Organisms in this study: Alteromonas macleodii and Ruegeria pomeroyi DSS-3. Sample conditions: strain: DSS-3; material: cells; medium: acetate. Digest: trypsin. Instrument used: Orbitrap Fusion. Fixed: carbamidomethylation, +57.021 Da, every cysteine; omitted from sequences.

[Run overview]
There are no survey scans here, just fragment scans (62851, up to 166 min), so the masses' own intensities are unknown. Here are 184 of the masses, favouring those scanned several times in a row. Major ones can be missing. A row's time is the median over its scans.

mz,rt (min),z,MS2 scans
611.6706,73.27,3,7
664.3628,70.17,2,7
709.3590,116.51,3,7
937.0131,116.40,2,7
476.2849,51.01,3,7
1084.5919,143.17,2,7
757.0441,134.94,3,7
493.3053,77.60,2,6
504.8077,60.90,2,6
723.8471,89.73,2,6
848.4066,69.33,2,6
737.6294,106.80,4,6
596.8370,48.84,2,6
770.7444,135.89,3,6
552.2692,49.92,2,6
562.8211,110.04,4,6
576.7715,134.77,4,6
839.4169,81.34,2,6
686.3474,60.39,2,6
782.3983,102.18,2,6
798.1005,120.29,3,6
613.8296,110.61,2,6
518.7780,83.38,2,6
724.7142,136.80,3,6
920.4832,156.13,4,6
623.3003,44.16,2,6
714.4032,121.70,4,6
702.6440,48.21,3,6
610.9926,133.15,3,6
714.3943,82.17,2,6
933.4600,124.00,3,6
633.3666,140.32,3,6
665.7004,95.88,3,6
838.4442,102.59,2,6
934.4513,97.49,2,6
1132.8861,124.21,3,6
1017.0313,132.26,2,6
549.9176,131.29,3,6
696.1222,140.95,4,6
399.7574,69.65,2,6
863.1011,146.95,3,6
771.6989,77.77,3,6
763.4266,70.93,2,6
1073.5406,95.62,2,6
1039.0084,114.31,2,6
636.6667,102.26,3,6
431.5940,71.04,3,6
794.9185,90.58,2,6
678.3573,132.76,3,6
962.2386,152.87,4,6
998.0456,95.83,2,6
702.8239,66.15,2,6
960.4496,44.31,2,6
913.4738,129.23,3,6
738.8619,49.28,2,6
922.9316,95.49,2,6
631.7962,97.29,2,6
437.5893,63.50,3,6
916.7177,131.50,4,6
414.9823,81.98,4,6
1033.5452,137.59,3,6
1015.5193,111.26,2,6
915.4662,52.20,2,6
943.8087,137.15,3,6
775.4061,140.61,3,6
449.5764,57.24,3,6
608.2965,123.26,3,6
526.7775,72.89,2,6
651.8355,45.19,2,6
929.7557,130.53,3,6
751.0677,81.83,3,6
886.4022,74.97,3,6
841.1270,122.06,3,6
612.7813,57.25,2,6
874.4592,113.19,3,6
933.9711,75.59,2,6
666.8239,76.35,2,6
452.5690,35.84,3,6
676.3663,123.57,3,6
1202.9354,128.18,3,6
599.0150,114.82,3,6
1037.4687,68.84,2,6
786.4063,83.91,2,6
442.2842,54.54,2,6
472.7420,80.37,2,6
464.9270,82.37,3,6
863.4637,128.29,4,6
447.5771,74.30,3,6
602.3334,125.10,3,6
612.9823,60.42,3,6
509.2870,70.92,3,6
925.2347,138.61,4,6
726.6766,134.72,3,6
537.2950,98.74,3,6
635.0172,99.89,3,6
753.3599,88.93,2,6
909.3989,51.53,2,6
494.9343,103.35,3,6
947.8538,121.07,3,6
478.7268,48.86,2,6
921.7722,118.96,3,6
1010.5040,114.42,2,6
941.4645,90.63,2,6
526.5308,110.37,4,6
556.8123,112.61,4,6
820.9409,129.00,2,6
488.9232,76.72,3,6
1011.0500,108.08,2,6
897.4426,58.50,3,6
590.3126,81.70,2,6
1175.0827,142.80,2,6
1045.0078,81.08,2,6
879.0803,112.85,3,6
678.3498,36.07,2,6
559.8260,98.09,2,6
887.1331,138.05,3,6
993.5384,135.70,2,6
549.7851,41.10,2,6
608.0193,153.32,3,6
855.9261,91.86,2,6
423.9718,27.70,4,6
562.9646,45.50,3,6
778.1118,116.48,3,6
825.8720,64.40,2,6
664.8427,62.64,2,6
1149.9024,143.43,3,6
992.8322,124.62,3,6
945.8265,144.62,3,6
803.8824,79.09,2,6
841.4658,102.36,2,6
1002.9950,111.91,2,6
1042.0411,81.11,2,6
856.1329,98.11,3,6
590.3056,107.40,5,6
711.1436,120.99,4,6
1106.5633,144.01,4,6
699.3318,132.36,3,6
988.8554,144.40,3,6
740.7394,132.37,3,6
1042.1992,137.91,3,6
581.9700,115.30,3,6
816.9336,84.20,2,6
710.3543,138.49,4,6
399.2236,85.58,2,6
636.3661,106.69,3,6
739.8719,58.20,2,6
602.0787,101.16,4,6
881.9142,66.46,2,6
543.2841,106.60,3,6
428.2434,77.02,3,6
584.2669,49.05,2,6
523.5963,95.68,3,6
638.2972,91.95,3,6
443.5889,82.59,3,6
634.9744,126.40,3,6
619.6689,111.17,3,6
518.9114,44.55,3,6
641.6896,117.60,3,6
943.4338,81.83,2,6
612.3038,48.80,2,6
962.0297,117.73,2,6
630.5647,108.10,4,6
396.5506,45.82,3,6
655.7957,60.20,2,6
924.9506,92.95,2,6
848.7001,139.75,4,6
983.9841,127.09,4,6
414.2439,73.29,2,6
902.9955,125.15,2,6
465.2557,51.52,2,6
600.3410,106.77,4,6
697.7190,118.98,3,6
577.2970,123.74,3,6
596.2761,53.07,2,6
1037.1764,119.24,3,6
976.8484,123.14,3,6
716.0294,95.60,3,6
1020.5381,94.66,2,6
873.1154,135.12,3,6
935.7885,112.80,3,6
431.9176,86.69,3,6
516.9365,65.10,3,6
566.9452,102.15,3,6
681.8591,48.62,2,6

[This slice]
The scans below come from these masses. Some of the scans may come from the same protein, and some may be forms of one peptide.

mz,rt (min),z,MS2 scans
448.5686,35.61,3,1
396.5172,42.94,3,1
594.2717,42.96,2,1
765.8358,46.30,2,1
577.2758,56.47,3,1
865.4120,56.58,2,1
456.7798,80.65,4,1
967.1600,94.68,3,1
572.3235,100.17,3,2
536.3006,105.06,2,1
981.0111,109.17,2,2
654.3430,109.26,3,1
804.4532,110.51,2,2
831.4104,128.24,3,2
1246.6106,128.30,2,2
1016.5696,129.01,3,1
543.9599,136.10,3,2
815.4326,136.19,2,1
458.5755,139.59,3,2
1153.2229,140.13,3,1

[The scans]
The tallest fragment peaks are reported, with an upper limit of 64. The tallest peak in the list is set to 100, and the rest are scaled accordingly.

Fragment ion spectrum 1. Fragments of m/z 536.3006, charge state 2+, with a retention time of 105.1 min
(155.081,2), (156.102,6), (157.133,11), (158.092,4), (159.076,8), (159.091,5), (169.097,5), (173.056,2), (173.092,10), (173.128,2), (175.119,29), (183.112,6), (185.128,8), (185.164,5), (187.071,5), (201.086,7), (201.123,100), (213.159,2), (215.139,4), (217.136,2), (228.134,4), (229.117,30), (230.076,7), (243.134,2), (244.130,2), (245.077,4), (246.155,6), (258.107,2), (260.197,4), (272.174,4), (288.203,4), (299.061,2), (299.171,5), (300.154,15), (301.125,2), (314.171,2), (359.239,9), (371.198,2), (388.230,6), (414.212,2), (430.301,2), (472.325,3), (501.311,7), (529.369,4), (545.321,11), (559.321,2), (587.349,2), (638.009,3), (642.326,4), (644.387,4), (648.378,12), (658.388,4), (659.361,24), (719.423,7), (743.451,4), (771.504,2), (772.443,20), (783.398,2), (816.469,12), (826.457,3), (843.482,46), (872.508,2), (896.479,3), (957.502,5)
Annotation: 157.133: internal IA-28 | 158.092: y1-17 | 159.091: imm. W | 175.119: y1 | 185.128: internal IA | 201.123: a2 | 228.134: internal LN | 229.117: b2 | 246.155: y2 | 299.171: internal ALN | 300.154: b3 | 359.239: y3 | 414.212: internal LNW | 545.321: y4 | 642.326: y5-17 | 659.361: y5 | 772.443: y6 | 843.482: y7
Candidates, best first:
- DIALNWIAR (confidence 99%)
Likely interfering peptide: TAASAEDFPAFIVNR, charge 3, m/z 536.94; its peaks: 173.092: b2 | 244.130: b3 | 388.230: y3 | 501.311: y4 | 648.378: y5 | 719.423: y6 | 816.469: y7

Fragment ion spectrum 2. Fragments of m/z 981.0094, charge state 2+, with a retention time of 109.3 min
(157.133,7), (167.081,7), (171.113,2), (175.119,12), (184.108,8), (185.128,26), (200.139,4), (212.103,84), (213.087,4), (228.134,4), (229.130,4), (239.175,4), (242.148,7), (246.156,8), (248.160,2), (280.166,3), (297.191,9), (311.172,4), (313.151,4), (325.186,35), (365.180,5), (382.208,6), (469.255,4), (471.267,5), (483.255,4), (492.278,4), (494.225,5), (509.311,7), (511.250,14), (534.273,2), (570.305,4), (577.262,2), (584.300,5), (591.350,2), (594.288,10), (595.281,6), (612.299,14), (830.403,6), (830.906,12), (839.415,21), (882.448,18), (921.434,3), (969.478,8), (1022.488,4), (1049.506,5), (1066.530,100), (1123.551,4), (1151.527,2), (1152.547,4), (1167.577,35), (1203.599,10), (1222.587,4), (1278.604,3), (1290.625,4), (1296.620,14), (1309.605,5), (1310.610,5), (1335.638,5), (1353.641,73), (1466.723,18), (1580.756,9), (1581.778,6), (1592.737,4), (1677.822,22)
Annotation: 157.133: a2 | 171.113: internal AV | 175.119: y1 | 184.108: internal PN-28 | 185.128: b2 | 200.139: internal NI-28 | 212.103: internal PN | 228.134: internal NI | 311.172: internal VPN | 313.151: internal PSQ | 325.186: internal PNI | 382.208: internal AVPN | 469.255: y3 | 511.250: internal PNIGE | 570.305: y4 | 591.350: b6-17 | 612.299: internal PNIGET | 830.403: y15-18(2+) | 830.906: y15-17(2+) | 839.415: y15(2+) | 882.448: y7 | 969.478: y8 | 1049.506: y9-17 | 1066.530: y9 | 1167.577: y10 | 1278.604: y11-18 | 1296.620: y11 | 1335.638: y12-18 | 1353.641: y12 | 1466.723: y13 | 1580.756: y14 | 1677.822: y15
Candidates, best first:
- LAVPNIGETPSPSQTFFR (confidence 99%)

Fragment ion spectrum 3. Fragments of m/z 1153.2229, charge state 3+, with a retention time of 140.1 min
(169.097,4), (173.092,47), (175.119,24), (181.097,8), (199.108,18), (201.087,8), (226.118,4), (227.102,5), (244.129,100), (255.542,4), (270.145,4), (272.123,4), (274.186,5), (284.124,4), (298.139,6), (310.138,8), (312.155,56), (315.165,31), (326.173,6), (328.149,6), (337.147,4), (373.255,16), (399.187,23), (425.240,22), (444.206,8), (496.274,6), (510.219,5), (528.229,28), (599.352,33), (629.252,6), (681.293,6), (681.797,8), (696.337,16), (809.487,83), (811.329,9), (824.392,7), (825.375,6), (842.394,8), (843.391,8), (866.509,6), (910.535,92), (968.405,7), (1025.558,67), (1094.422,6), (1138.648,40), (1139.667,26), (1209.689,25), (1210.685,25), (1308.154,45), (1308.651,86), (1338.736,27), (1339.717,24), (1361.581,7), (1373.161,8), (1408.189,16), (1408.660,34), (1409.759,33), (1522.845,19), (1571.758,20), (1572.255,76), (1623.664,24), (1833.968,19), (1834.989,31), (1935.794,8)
Annotation: no assignments
Candidates, best first: not identified

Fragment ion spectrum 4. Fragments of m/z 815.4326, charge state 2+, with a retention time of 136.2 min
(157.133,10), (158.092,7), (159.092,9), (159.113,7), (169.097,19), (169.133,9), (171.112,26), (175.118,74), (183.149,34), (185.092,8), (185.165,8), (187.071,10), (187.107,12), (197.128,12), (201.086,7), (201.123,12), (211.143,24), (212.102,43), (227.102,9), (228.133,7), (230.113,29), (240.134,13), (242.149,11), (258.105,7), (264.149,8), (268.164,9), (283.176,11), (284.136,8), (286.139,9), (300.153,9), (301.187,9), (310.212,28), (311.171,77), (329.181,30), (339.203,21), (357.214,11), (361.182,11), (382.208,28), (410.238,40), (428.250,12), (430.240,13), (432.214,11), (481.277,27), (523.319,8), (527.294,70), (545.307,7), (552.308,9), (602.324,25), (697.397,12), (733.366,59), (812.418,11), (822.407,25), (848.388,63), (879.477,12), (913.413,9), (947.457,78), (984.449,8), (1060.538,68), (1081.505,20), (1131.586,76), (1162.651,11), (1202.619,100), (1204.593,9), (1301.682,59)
Annotation: 158.092: y1-17 | 159.113: internal SV-28 | 169.097: internal SV-18 | 171.112: internal VA | 175.118: y1 | 187.071: internal AD | 187.107: internal SV | 212.102: b3-18 | 230.113: b3 | 242.149: internal VAA | 301.187: a4 | 311.171: b4-18 | 329.181: b4 | 357.214: internal ASVV | 361.182: y3 | 410.238: b5-18 | 428.250: b5 | 432.214: y4 | 481.277: b6-18 | 527.294: y5-18 | 545.307: y5 | 552.308: b7-18 | 602.324: y6 | 733.366: y7 | 848.388: y8 | 947.457: y9 | 1060.538: y10 | 1131.586: y11 | 1202.619: y12 | 1301.682: y13
Candidates, best first:
- AASVVAALVDMGLAADR (confidence 99%)

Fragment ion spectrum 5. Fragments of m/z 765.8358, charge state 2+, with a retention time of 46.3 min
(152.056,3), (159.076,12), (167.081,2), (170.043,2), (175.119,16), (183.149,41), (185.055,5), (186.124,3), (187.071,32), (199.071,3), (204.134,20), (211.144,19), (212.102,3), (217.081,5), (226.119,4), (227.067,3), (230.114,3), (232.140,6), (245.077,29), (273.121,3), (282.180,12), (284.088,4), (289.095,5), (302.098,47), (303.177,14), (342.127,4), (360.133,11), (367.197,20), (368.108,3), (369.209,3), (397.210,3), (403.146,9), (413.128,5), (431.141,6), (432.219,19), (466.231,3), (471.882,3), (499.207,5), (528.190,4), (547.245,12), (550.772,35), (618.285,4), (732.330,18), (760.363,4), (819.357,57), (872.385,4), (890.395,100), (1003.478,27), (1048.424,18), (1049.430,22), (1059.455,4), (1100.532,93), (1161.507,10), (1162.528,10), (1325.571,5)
Annotation: 159.076: a2 | 175.119: y1 | 183.149: internal PI-28 | 187.071: b2 | 211.144: internal PI | 217.081: internal ED-28 | 227.067: internal ED-18 | 232.140: y2 | 245.077: internal ED | 273.121: internal ASN | 282.180: internal PIA | 284.088: b3-18 | 302.098: b3 | 303.177: y3 | 342.127: internal DEP | 403.146: a4 | 413.128: b4-18 | 431.141: b4 | 432.219: y4 | 528.190: b5 | 547.245: y5 | 550.772: y11(2+) | 618.285: y6 | 732.330: y7 | 819.357: y8 | 872.385: y9-18 | 890.395: y9 | 1003.478: y10 | 1100.532: y11
Candidates, best first:
- GEDEPIASNADEAGR (confidence 99%)

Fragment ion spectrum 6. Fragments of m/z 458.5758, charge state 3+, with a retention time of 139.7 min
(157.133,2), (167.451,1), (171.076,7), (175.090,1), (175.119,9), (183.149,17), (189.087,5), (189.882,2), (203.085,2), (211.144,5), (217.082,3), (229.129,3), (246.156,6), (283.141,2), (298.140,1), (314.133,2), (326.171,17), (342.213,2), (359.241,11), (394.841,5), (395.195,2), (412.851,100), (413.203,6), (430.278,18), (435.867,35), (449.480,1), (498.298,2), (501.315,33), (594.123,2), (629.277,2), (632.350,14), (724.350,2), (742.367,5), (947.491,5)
Annotation: 175.119: y1 | 189.087: a2 | 217.082: b2 | 229.129: y2-17 | 246.156: y2 | 314.133: b3 | 326.171: internal DPI | 342.213: y3-17 | 359.241: y3 | 413.203: internal PIDS | 430.278: y4 | 501.315: y5 | 629.277: b6 | 632.350: y6 | 724.350: b7-18 | 742.367: b7 | 947.491: y9
Candidates, best first:
- TDPIDSLMAALAR (confidence 99%)

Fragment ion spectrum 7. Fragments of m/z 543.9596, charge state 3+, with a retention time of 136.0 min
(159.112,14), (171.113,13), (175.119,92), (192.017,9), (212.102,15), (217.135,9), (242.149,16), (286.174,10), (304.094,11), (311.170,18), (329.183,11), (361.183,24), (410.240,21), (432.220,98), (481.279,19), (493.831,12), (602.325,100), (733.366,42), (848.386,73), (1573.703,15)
Same neutral mass as scan 4, at another charge and at about the same time. Shared peaks include scan 4's b4, y1, y3, y4, y6, y7 and y8.
Annotation: 171.113: internal VA | 175.119: y1 | 212.102: b3-18 | 242.149: internal VAA | 286.174: internal SVV | 304.094: internal DMG | 311.170: b4-18 | 329.183: b4 | 361.183: y3 | 410.240: b5-18 | 432.220: y4 | 481.279: b6-18 | 602.325: y6 | 733.366: y7 | 848.386: y8
Candidates, best first:
- AASVVAALVDMGLAADR (confidence 90%)

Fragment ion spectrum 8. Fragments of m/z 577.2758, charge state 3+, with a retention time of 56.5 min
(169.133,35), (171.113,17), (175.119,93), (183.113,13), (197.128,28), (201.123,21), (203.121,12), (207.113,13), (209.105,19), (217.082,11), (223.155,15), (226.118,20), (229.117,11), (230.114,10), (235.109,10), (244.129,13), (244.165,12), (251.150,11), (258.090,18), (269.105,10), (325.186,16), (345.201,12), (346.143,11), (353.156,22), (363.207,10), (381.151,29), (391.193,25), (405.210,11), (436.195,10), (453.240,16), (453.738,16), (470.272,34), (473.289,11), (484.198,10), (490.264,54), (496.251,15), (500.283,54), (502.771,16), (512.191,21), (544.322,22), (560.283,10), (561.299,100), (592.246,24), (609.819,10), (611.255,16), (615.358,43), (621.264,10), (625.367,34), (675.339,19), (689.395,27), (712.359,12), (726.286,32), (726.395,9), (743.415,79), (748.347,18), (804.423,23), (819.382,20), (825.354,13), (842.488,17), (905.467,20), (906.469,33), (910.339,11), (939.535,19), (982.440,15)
Annotation: 175.119: y1 | 345.201: y6(2+) | 346.143: internal MVD | 353.156: a4 | 381.151: b4 | 391.193: y3 | 453.240: y8(2+) | 453.738: y8(2+) M+1 | 484.198: a5 | 490.264: y4 | 496.251: y13(3+) | 502.771: y9(2+) | 512.191: b5 | 560.283: y10(2+) | 561.299: y5 | 609.819: y11(2+) | 611.255: b6 | 675.339: y12(2+) | 689.395: y6 | 726.286: b7 | 804.423: y7 | 825.354: b8 | 905.467: y8
Candidates, best first:
- GDAHMVDVTDKAVTDR (confidence 99%)

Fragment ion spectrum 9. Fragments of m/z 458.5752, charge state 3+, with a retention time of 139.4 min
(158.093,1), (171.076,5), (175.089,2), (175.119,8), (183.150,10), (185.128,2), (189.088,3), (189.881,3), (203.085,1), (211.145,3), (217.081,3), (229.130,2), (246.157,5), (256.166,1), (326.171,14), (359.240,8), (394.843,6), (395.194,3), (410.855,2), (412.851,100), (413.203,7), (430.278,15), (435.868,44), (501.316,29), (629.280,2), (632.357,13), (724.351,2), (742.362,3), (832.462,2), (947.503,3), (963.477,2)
Same precursor as scan 6 and at about the same time. The peaks in common include that scan's b7, y1, y2, y3, y4, y5, y6 and y9.
Annotation: 158.093: y1-17 | 175.119: y1 | 189.088: a2 | 217.081: b2 | 229.130: y2-17 | 246.157: y2 | 256.166: internal AAL | 326.171: internal DPI | 359.240: y3 | 413.203: internal PIDS | 430.278: y4 | 501.316: y5 | 629.280: b6 | 632.357: y6 | 724.351: b7-18 | 742.362: b7 | 947.503: y9
Candidates, best first:
- TDPIDSLMAALAR (confidence 99%)

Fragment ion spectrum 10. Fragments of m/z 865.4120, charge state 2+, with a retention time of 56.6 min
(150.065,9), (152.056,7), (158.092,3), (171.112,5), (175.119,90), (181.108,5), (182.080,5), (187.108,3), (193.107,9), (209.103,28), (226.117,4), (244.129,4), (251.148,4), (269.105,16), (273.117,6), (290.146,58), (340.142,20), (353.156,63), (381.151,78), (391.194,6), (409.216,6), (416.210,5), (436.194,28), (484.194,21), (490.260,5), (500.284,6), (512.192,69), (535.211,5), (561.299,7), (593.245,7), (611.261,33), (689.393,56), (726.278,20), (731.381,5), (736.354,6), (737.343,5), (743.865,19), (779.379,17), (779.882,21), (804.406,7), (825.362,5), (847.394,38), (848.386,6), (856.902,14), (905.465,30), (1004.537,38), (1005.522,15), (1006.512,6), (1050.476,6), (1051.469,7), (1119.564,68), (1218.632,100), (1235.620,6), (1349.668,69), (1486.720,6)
The same neutral mass as scan 8, in a different charge state and at about the same time. Shared peaks include that scan's b7, b8, y1, y3, y4, y5, y6 and y8.
Annotation: 158.092: y1-17 | 171.112: internal AV | 175.119: y1 | 181.108: internal AH-28 | 209.103: internal AH | 244.129: internal DK | 269.105: internal HM | 273.117: y2-17 | 290.146: y2 | 340.142: internal AHM | 353.156: a4 | 381.151: b4 | 391.194: y3 | 484.194: a5 | 490.260: y4 | 512.192: b5 | 561.299: y5 | 593.245: b6-18 | 611.261: b6 | 689.393: y6 | 726.278: b7 | 743.865: y13(2+) | 779.379: y14(2+) | 779.882: y14(2+) M+1 | 825.362: b8 | 856.902: precursor-17(2+) | 905.465: y8 | 1004.537: y9 | 1119.564: y10 | 1218.632: y11 | 1349.668: y12 | 1486.720: y13
Candidates, best first:
- GDAHMVDVTDKAVTDR (confidence 99%)

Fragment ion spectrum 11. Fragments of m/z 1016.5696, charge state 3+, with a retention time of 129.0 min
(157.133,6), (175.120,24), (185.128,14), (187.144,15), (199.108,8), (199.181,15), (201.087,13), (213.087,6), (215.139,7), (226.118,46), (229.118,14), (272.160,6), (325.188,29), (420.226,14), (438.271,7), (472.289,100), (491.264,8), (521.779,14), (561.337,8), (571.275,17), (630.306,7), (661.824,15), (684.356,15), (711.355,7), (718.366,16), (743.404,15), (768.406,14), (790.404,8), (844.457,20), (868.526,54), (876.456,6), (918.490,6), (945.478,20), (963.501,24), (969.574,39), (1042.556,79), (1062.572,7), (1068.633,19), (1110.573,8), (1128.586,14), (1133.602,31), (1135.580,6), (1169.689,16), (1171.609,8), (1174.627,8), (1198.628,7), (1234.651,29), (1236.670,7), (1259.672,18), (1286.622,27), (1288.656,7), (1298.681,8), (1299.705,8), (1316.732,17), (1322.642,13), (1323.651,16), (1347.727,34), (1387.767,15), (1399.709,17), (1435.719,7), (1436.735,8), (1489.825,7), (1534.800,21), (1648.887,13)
Annotation: 175.120: y1 | 187.144: a2 | 215.139: b2 | 868.526: y8 | 969.574: y9 | 1068.633: y10 | 1169.689: y11
Candidates, best first:
- TLPQVLGTLPAHETVTAFTVTPVVAVVER as its M+2 isotope (confidence 85%)

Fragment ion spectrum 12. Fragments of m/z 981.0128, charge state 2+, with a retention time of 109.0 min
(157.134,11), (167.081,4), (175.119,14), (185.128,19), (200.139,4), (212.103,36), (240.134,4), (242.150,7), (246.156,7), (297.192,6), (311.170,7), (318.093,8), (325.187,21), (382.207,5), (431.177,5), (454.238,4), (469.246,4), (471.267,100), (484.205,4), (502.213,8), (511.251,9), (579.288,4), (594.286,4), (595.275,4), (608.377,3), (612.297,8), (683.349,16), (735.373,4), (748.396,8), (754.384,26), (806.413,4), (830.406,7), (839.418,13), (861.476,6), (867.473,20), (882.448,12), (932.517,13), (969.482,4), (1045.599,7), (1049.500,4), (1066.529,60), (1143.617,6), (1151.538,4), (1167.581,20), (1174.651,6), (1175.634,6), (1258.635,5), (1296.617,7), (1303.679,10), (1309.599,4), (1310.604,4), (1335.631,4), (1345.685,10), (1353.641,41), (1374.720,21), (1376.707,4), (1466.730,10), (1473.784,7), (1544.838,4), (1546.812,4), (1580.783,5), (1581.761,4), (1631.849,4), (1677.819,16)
Same precursor as scan 2 and at about the same time. Shared peaks include that scan's y9, y10, y11, y12, y13, y14, y15 and y15(2+).
Annotation: 157.134: a2 | 175.119: y1 | 185.128: b2 | 311.170: internal VPN | 325.187: internal PNI | 382.207: internal AVPN | 511.251: internal PNIGE | 608.377: b6 | 612.297: internal PNIGET | 830.406: y15-18(2+) | 839.418: y15(2+) | 882.448: y7 | 969.482: y8 | 1049.500: y9-17 | 1066.529: y9 | 1167.581: y10 | 1296.617: y11 | 1335.631: y12-18 | 1353.641: y12 | 1466.730: y13 | 1580.783: y14 | 1677.819: y15
Candidates, best first:
- LAVPNIGETPSPSQTFFR (confidence 99%)
Likely interfering peptide: AISDDLSDYIIAPDPGAAR, charge 2, m/z 980.48; its peaks: 246.156: y2 | 471.267: y5 | 502.213: b5 | 683.349: y7 | 754.384: y8 | 867.473: y9 | 1143.617: y11 | 1258.635: y12

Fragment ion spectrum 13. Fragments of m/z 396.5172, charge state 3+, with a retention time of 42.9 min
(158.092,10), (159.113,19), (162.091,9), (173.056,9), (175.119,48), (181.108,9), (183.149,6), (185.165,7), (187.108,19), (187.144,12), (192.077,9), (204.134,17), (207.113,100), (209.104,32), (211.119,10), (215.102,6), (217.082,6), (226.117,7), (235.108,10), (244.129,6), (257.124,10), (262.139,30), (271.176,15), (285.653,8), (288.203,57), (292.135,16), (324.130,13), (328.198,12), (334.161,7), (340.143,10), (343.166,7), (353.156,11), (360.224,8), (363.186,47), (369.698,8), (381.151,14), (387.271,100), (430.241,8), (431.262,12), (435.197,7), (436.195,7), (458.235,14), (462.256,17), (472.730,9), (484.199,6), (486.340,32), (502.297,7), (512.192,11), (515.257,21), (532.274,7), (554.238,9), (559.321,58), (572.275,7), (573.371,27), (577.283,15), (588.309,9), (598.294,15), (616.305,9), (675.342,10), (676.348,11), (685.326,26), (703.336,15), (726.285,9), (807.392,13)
Compared with scan 8, this peptide measures about 542.28 Da lighter. Recurring here: that scan's b4, b5 and b7. Moved by the same mass: that scan's y7 to 262.139 (y2 here), y8 to 363.186 (y3 here).
Annotation: 173.056: b2 | 244.129: y2-18 | 262.139: y2 | 353.156: a4 | 363.186: y3 | 381.151: b4 | 462.256: y4 | 472.730: y8(2+) | 484.199: a5 | 512.192: b5 | 577.283: y5 | 676.348: y6 | 726.285: b7 | 807.392: y7
Candidates, best first:
- GDAHMVDVTDK (confidence 99%)
Likely interfering peptide: ARTEGTSVVLR, charge 3, m/z 396.89; its peaks: 175.119: y1 | 288.203: y2 | 387.271: y3 | 458.235: b4 | 486.340: y4 | 515.257: b5 | 573.371: y5 | 616.305: b6 | 703.336: b7

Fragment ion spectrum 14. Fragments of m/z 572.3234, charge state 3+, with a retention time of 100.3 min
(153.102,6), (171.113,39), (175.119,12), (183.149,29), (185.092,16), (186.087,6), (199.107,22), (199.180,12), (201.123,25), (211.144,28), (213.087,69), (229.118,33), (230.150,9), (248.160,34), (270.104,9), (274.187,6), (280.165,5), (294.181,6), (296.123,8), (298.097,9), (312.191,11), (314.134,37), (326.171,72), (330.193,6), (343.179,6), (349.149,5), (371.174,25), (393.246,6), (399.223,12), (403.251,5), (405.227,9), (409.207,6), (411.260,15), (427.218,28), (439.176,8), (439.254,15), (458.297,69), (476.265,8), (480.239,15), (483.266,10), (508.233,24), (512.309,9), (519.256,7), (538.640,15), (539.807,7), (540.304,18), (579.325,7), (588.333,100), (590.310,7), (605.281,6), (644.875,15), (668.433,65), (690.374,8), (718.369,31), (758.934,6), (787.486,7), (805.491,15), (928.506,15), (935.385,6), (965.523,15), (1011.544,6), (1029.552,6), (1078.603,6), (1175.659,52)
Annotation: 171.113: a2 | 183.149: internal IP-28 | 185.092: internal PD-28 | 199.107: b2 | 201.123: internal DL-28 | 211.144: internal IP | 213.087: internal PD | 229.118: internal DL | 230.150: y2-18 | 248.160: y2 | 270.104: internal CH-28 | 294.181: internal PLT-18 | 296.123: b3-18 | 298.097: internal CH | 312.191: internal PLT | 314.134: b3 | 326.171: internal PDL | 371.174: internal PLC | 399.223: a4 | 403.251: y7(2+) | 409.207: b4-18 | 427.218: b4 | 439.254: internal PDLI | 458.297: y4 | 483.266: y8(2+) | 508.233: internal PLCH | 512.309: a5 | 538.640: y14(3+) | 539.807: y9(2+) | 540.304: b5 | 579.325: y10-18(2+) | 588.333: y10(2+) | 644.875: y11(2+) | 668.433: y6 | 718.369: internal PLCHPL | 758.934: y13(2+) | 787.486: y7-18 | 805.491: y7 | 965.523: y8 | 1078.603: y9 | 1175.659: y10
Candidates, best first:
- TPDLIPLCHPLPLTK (confidence 99%)
Likely interfering peptide: AVANYLFDDDNAMVR, charge 3, m/z 571.94; its peaks: 175.119: y1 | 274.187: y2 | 405.227: y3 | 476.265: y4 | 519.256: b5 | 590.310: y5 | 935.385: y8

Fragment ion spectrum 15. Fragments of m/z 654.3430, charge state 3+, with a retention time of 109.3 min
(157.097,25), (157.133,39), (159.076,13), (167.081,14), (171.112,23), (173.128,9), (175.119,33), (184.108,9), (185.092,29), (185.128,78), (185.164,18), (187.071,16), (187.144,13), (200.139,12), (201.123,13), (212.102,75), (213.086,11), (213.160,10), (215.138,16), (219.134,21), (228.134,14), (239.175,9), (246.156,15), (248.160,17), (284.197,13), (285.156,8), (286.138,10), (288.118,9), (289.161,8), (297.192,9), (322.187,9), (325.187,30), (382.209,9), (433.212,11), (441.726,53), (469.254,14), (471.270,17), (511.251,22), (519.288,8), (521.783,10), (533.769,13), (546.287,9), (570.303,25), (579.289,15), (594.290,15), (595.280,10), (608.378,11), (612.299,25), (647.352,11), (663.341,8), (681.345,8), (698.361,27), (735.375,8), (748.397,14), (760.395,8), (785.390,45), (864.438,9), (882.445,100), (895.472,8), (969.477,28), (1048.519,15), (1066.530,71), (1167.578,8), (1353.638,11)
The same neutral mass as scan 2, at another charge and at about the same time. The peaks in common include that scan's y1, y3, y4, y7, y8, y9, y10 and y12.
Annotation: 157.097: internal PS-28 | 157.133: a2 | 159.076: internal GE-28 | 167.081: internal PS-18 | 171.112: internal AV | 175.119: y1 | 184.108: internal PN-28 | 185.092: internal PS | 185.128: b2 | 187.071: internal GE | 200.139: internal NI-28 | 212.102: internal PN | 228.134: internal NI | 284.197: b3 | 285.156: internal NIG | 286.138: internal TPS | 288.118: internal GET | 322.187: y2 | 325.187: internal PNI | 382.209: internal AVPN | 433.212: y7-17(2+) | 441.726: y7(2+) | 469.254: y3 | 511.251: internal PNIGE | 533.769: y9(2+) | 570.303: y4 | 608.378: b6 | 612.299: internal PNIGET | 698.361: y5 | 785.390: y6 | 864.438: y7-18 | 882.445: y7 | 969.477: y8 | 1048.519: y9-18 | 1066.530: y9 | 1167.578: y10 | 1353.638: y12
Candidates, best first:
- LAVPNIGETPSPSQTFFR (confidence 99%)

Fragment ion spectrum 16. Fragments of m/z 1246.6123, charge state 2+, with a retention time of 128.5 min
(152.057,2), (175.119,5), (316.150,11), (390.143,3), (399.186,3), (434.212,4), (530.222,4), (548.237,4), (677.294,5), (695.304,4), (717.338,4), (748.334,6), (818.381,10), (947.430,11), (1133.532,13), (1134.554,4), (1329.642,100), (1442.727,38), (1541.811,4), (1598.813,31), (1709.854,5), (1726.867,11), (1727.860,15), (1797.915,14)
Annotation: 175.119: y1 | 316.150: b3 | 434.212: y3 | 530.222: b5-18 | 548.237: b5 | 677.294: b6-18 | 695.304: b6 | 717.338: y6 | 748.334: b7-18 | 818.381: y7 | 947.430: y8 | 1133.532: y10 | 1329.642: y12 | 1442.727: y13 | 1541.811: y14 | 1598.813: y15 | 1709.854: y16-17 | 1726.867: y16 | 1727.860: y16 M+1 | 1797.915: y17
Candidates, best first:
- SDLMTFAQGVLPVSVETGPEQMR (confidence 99%)

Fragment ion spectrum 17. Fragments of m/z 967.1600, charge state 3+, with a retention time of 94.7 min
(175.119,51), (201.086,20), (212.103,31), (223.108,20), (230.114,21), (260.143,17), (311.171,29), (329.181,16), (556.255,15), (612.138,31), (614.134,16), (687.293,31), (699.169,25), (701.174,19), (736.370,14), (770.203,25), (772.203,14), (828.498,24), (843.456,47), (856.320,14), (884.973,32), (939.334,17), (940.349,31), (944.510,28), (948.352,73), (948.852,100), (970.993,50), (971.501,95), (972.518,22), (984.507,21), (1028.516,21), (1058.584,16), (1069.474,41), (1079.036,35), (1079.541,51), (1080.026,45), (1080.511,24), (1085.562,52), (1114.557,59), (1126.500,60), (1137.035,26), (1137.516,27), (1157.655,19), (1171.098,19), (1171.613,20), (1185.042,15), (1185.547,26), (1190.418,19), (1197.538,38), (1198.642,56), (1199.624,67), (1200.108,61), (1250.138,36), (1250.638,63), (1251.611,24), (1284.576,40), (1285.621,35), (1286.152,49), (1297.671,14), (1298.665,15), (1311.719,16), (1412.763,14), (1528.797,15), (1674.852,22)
Annotation: no assignments
Candidates, best first: unassigned

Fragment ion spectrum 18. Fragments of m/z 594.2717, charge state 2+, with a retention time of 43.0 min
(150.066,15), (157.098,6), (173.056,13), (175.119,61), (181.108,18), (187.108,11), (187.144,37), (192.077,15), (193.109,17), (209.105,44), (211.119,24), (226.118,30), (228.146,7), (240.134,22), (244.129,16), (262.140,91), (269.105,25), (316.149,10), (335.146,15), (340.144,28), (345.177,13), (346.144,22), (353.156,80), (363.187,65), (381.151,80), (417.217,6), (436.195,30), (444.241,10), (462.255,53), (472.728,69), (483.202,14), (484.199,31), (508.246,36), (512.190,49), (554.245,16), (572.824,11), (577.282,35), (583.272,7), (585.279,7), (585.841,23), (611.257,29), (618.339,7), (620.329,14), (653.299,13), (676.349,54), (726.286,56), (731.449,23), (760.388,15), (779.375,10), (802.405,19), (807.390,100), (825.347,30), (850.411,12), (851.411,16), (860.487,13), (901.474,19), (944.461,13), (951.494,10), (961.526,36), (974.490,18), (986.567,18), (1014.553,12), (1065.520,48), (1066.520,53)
The same neutral mass as scan 13, at another charge and at about the same time. The peaks in common include scan 13's b7, y2, y3, y4, y5, y6, y7 and y8(2+).
Annotation: 173.056: b2 | 181.108: internal AH-28 | 209.105: internal AH | 244.129: y2-18 | 262.140: y2 | 269.105: internal HM | 316.149: internal DVT | 340.144: internal AHM | 345.177: y3-18 | 346.144: internal MVD | 353.156: a4 | 363.187: y3 | 381.151: b4 | 444.241: y4-18 | 462.255: y4 | 472.728: y8(2+) | 483.202: internal HMVD | 484.199: a5 | 508.246: y9(2+) | 512.190: b5 | 577.282: y5 | 611.257: b6 | 676.349: y6 | 726.286: b7 | 807.390: y7 | 825.347: b8
Candidates, best first:
- GDAHMVDVTDK (confidence 99%)
Likely interfering peptide: ARTEGTSVVLR, charge 2, m/z 594.84; its peaks: 175.119: y1 | 228.146: b2 | 802.405: b8 | 860.487: y8 | 901.474: b9 | 961.526: y9 | 1014.553: b10

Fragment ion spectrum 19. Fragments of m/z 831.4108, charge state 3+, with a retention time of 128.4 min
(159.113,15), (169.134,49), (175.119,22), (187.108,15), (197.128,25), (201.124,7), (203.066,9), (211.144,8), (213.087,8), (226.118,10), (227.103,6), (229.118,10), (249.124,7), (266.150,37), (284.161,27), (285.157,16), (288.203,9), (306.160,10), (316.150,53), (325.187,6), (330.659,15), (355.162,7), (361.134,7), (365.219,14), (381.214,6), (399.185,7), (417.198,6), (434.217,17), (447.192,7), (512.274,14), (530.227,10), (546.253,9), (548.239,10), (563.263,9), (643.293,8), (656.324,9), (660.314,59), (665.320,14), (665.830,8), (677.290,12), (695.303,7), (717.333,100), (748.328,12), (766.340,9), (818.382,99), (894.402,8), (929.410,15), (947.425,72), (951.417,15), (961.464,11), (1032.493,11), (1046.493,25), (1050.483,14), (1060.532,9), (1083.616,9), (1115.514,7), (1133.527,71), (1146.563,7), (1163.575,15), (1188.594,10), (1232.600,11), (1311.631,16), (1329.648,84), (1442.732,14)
The same neutral mass as scan 16, in a different charge state and at about the same time. Shared peaks include that scan's y1, y3, y6, y7, y8, y10, y12 and y13.
Annotation: 159.113: internal VS-28 | 169.134: internal PV-28 | 175.119: y1 | 187.108: internal VS | 197.128: internal PV | 201.124: internal DL-28 | 203.066: b2 | 211.144: internal LP | 227.103: internal PE | 229.118: internal DL | 249.124: internal TF | 266.150: internal PVS-18 | 284.161: internal PVS | 285.157: internal QGV | 306.160: y2 | 316.150: b3 | 330.659: y5(2+) | 355.162: internal PEQ | 417.198: internal SVET | 434.217: y3 | 447.192: b4 | 512.274: internal PVSVE | 530.227: b5-18 | 548.239: b5 | 563.263: y4 | 643.293: y5-17 | 656.324: y12-18(2+) | 660.314: y5 | 677.290: b6-18 | 695.303: b6 | 717.333: y6 | 748.328: b7-18 | 766.340: b7 | 818.382: y7 | 894.402: b8 | 929.410: y8-18 | 947.425: y8 | 951.417: b9 | 1046.493: y9 | 1050.483: b10 | 1115.514: y10-18 | 1133.527: y10 | 1163.575: b11 | 1232.600: y11 | 1311.631: y12-18 | 1329.648: y12 | 1442.732: y13
Candidates, best first:
- SDLMTFAQGVLPVSVETGPEQMR (confidence 99%)

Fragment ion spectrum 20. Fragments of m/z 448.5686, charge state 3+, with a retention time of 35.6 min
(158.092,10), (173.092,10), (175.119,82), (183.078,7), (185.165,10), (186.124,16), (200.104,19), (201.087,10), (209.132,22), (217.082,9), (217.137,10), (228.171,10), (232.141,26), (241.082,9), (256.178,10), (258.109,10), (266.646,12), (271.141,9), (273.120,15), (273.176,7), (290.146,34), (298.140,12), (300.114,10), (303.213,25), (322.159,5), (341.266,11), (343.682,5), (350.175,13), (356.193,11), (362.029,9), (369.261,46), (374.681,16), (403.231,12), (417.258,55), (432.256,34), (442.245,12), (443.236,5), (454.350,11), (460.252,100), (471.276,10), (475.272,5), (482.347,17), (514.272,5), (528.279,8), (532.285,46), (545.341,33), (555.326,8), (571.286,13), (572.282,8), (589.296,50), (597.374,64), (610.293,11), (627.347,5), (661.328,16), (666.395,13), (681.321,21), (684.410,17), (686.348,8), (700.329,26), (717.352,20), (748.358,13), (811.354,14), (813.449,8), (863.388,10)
Annotation: 158.092: y1-17 | 175.119: y1 | 228.171: b2 | 271.141: internal AQA | 273.120: y2-17 | 290.146: y2 | 350.175: y6-18(2+) | 403.231: y3 | 442.245: y4-18 | 460.252: y4 | 571.286: y5-18 | 589.296: y5 | 627.347: b6 | 700.329: y6-17 | 717.352: y6
Candidates, best first:
- VKAQAEQEGLDR (confidence 99%)

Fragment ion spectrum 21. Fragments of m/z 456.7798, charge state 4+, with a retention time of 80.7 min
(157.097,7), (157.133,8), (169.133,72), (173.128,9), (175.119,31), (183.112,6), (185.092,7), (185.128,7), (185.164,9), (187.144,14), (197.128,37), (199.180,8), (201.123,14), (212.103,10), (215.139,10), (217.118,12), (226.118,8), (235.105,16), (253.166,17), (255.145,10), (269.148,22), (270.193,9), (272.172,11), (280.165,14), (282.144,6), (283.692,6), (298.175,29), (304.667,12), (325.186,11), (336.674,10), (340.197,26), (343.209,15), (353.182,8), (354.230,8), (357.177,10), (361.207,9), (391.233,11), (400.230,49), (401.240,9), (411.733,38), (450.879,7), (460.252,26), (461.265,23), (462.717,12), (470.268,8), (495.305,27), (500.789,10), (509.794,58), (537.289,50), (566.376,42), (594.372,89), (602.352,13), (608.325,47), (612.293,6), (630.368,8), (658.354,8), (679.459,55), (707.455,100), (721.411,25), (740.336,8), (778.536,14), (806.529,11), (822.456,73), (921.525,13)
Annotation: 157.097: internal GV | 157.133: internal LA-28 | 169.133: internal VP-28 | 173.128: internal VT-28 | 175.119: y1 | 183.112: internal VT-18 | 185.128: internal LA | 187.144: internal TL-28 | 197.128: internal VP | 201.123: internal VT | 215.139: internal TL | 226.118: internal PAG | 253.166: b2-17 | 255.145: y2-17 | 269.148: y5(2+) | 270.193: b2 | 272.172: y2 | 280.165: internal PVT-18 | 298.175: internal PVT | 304.667: y6(2+) | 325.186: internal PAGV | 340.197: y10(3+) | 343.209: y3 | 354.230: b7(2+) | 361.207: y7(2+) | 400.230: y4 | 411.733: y8(2+) | 461.265: y9(2+) | 495.305: b5 | 500.789: y10-18(2+) | 509.794: y10(2+) | 537.289: y5 | 566.376: a6 | 594.372: b6 | 608.325: y6 | 679.459: a7 | 707.455: b7 | 721.411: y7 | 806.529: b8 | 822.456: y8 | 921.525: y9
Candidates, best first:
- LRPAGVLVPVTLAHGAPR (confidence 99%)

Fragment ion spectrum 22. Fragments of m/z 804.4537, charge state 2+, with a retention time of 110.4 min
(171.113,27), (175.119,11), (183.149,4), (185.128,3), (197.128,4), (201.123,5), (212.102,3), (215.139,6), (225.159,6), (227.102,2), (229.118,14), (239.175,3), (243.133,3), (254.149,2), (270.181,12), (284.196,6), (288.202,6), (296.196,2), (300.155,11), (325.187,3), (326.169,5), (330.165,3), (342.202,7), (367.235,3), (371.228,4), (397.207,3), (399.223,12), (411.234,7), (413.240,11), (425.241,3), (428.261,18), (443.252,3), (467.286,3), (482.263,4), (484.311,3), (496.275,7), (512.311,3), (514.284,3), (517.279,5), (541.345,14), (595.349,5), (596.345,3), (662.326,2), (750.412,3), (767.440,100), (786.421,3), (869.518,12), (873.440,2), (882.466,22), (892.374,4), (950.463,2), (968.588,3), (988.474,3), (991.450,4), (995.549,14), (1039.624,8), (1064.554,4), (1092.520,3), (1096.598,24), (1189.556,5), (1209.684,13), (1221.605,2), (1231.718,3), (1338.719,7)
Annotation: 171.113: b2 | 175.119: y1 | 197.128: internal LT-18 | 201.123: internal VE-28 | 215.139: internal LT | 227.102: internal PE | 229.118: internal VE | 243.133: internal EL | 254.149: internal PGV | 270.181: b3 | 300.155: internal AVE | 326.169: internal LDP | 330.165: internal TLD | 342.202: internal VEL | 367.235: internal LPGV | 371.228: a4 | 397.207: internal ELPG | 399.223: b4 | 411.234: y4-17 | 413.240: internal AVEL | 428.261: y4 | 443.252: internal VELT | 484.311: a5 | 512.311: b5 | 541.345: y5 | 595.349: b6-18 | 596.345: y11-18(2+) | 750.412: y7-17 | 767.440: y7 | 882.466: y8 | 995.549: y9 | 1096.598: y10 | 1209.684: y11 | 1338.719: y12
Candidates, best first:
- VAVELTLDPELPGVR (confidence 99%)

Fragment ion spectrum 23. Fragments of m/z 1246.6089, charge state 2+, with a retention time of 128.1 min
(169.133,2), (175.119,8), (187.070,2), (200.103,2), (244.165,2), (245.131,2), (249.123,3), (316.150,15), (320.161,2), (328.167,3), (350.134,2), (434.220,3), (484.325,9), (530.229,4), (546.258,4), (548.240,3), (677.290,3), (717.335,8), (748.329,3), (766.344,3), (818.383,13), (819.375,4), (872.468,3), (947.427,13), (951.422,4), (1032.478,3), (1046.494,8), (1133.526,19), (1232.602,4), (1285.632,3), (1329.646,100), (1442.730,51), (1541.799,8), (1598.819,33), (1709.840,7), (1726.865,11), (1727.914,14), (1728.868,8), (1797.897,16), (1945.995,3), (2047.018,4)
The same precursor as scan 16 and at about the same time. Recurring here: that scan's y7, y8, y10, y12, y13, y14, y15 and y16.
Annotation: 175.119: y1 | 200.103: internal AQ | 245.131: internal LM | 249.123: internal TF | 316.150: b3 | 320.161: internal TFA | 434.220: y3 | 530.229: b5-18 | 548.240: b5 | 677.290: b6-18 | 717.335: y6 | 748.329: b7-18 | 766.344: b7 | 818.383: y7 | 947.427: y8 | 951.422: b9 | 1032.478: b10-18 | 1046.494: y9 | 1133.526: y10 | 1232.602: y11 | 1329.646: y12 | 1442.730: y13 | 1541.799: y14 | 1598.819: y15 | 1709.840: y16-17 | 1726.865: y16
Candidates, best first:
- SDLMTFAQGVLPVSVETGPEQMR (confidence 99%)

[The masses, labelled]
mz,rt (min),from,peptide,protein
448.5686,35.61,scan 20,VKAQAEQEGLDR,leuC-2
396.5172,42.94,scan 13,GDAHMVDVTDK,moaC
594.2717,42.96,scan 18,GDAHMVDVTDK,moaC
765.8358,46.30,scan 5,GEDEPIASNADEAGR,OmpA family protein (Q5LTF2)
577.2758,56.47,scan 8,GDAHMVDVTDKAVTDR,moaC
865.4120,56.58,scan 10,GDAHMVDVTDKAVTDR,moaC
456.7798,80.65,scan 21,LRPAGVLVPVTLAHGAPR,"Hydrolase, NUDIX family (Q5LWH6)"
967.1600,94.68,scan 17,no label,-
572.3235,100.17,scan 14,TPDLIPLCHPLPLTK,moaC
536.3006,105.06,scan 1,DIALNWIAR,leuC-2
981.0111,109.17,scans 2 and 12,LAVPNIGETPSPSQTFFR,OmpA family protein (Q5LTF2)
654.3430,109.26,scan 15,LAVPNIGETPSPSQTFFR,OmpA family protein (Q5LTF2)
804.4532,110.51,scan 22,VAVELTLDPELPGVR,moaC
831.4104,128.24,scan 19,SDLMTFAQGVLPVSVETGPEQMR,OmpA family protein (Q5LTF2)
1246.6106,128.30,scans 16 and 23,SDLMTFAQGVLPVSVETGPEQMR,OmpA family protein (Q5LTF2)
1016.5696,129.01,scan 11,TLPQVLGTLPAHETVTAFTVTPVVAVVER as its M+2 isotope,"Hydrolase, NUDIX family (Q5LWH6)"
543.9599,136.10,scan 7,AASVVAALVDMGLAADR,OmpA family protein (Q5LTF2)
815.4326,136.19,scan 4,AASVVAALVDMGLAADR,OmpA family protein (Q5LTF2)
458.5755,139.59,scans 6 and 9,TDPIDSLMAALAR,"Hydrolase, NUDIX family (Q5LWH6)"
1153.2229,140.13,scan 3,no label,-

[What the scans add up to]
- Scans 1 and 20: 2 peptides of 3-isopropylmalate dehydratase (leuC-2, Q5LTD8). These scans cover residues 166-174 and 363-374 of its 452 residues.
- Scans 2, 4, 5, 7, 12, 15, 16, 19 and 23: 4 peptides of OmpA family protein (SPO1462, Q5LTF2). These scans cover residues 39-61, 106-123, 367-383 and 390-404 of its 415 residues.
- Scans 6, 9, 11 and 21: 3 peptides of Hydrolase, NUDIX family (SPO0025, Q5LWH6). These scans cover residues 2-14, 36-53 and 101-129 of its 198 residues.
- Scans 8, 10, 13, 14, 18 and 22: 4 peptides of Cyclic pyranopterin monophosphate synthase (moaC, Q5LRH6). These scans cover residues 10-25 and 68-97 of its 157 residues.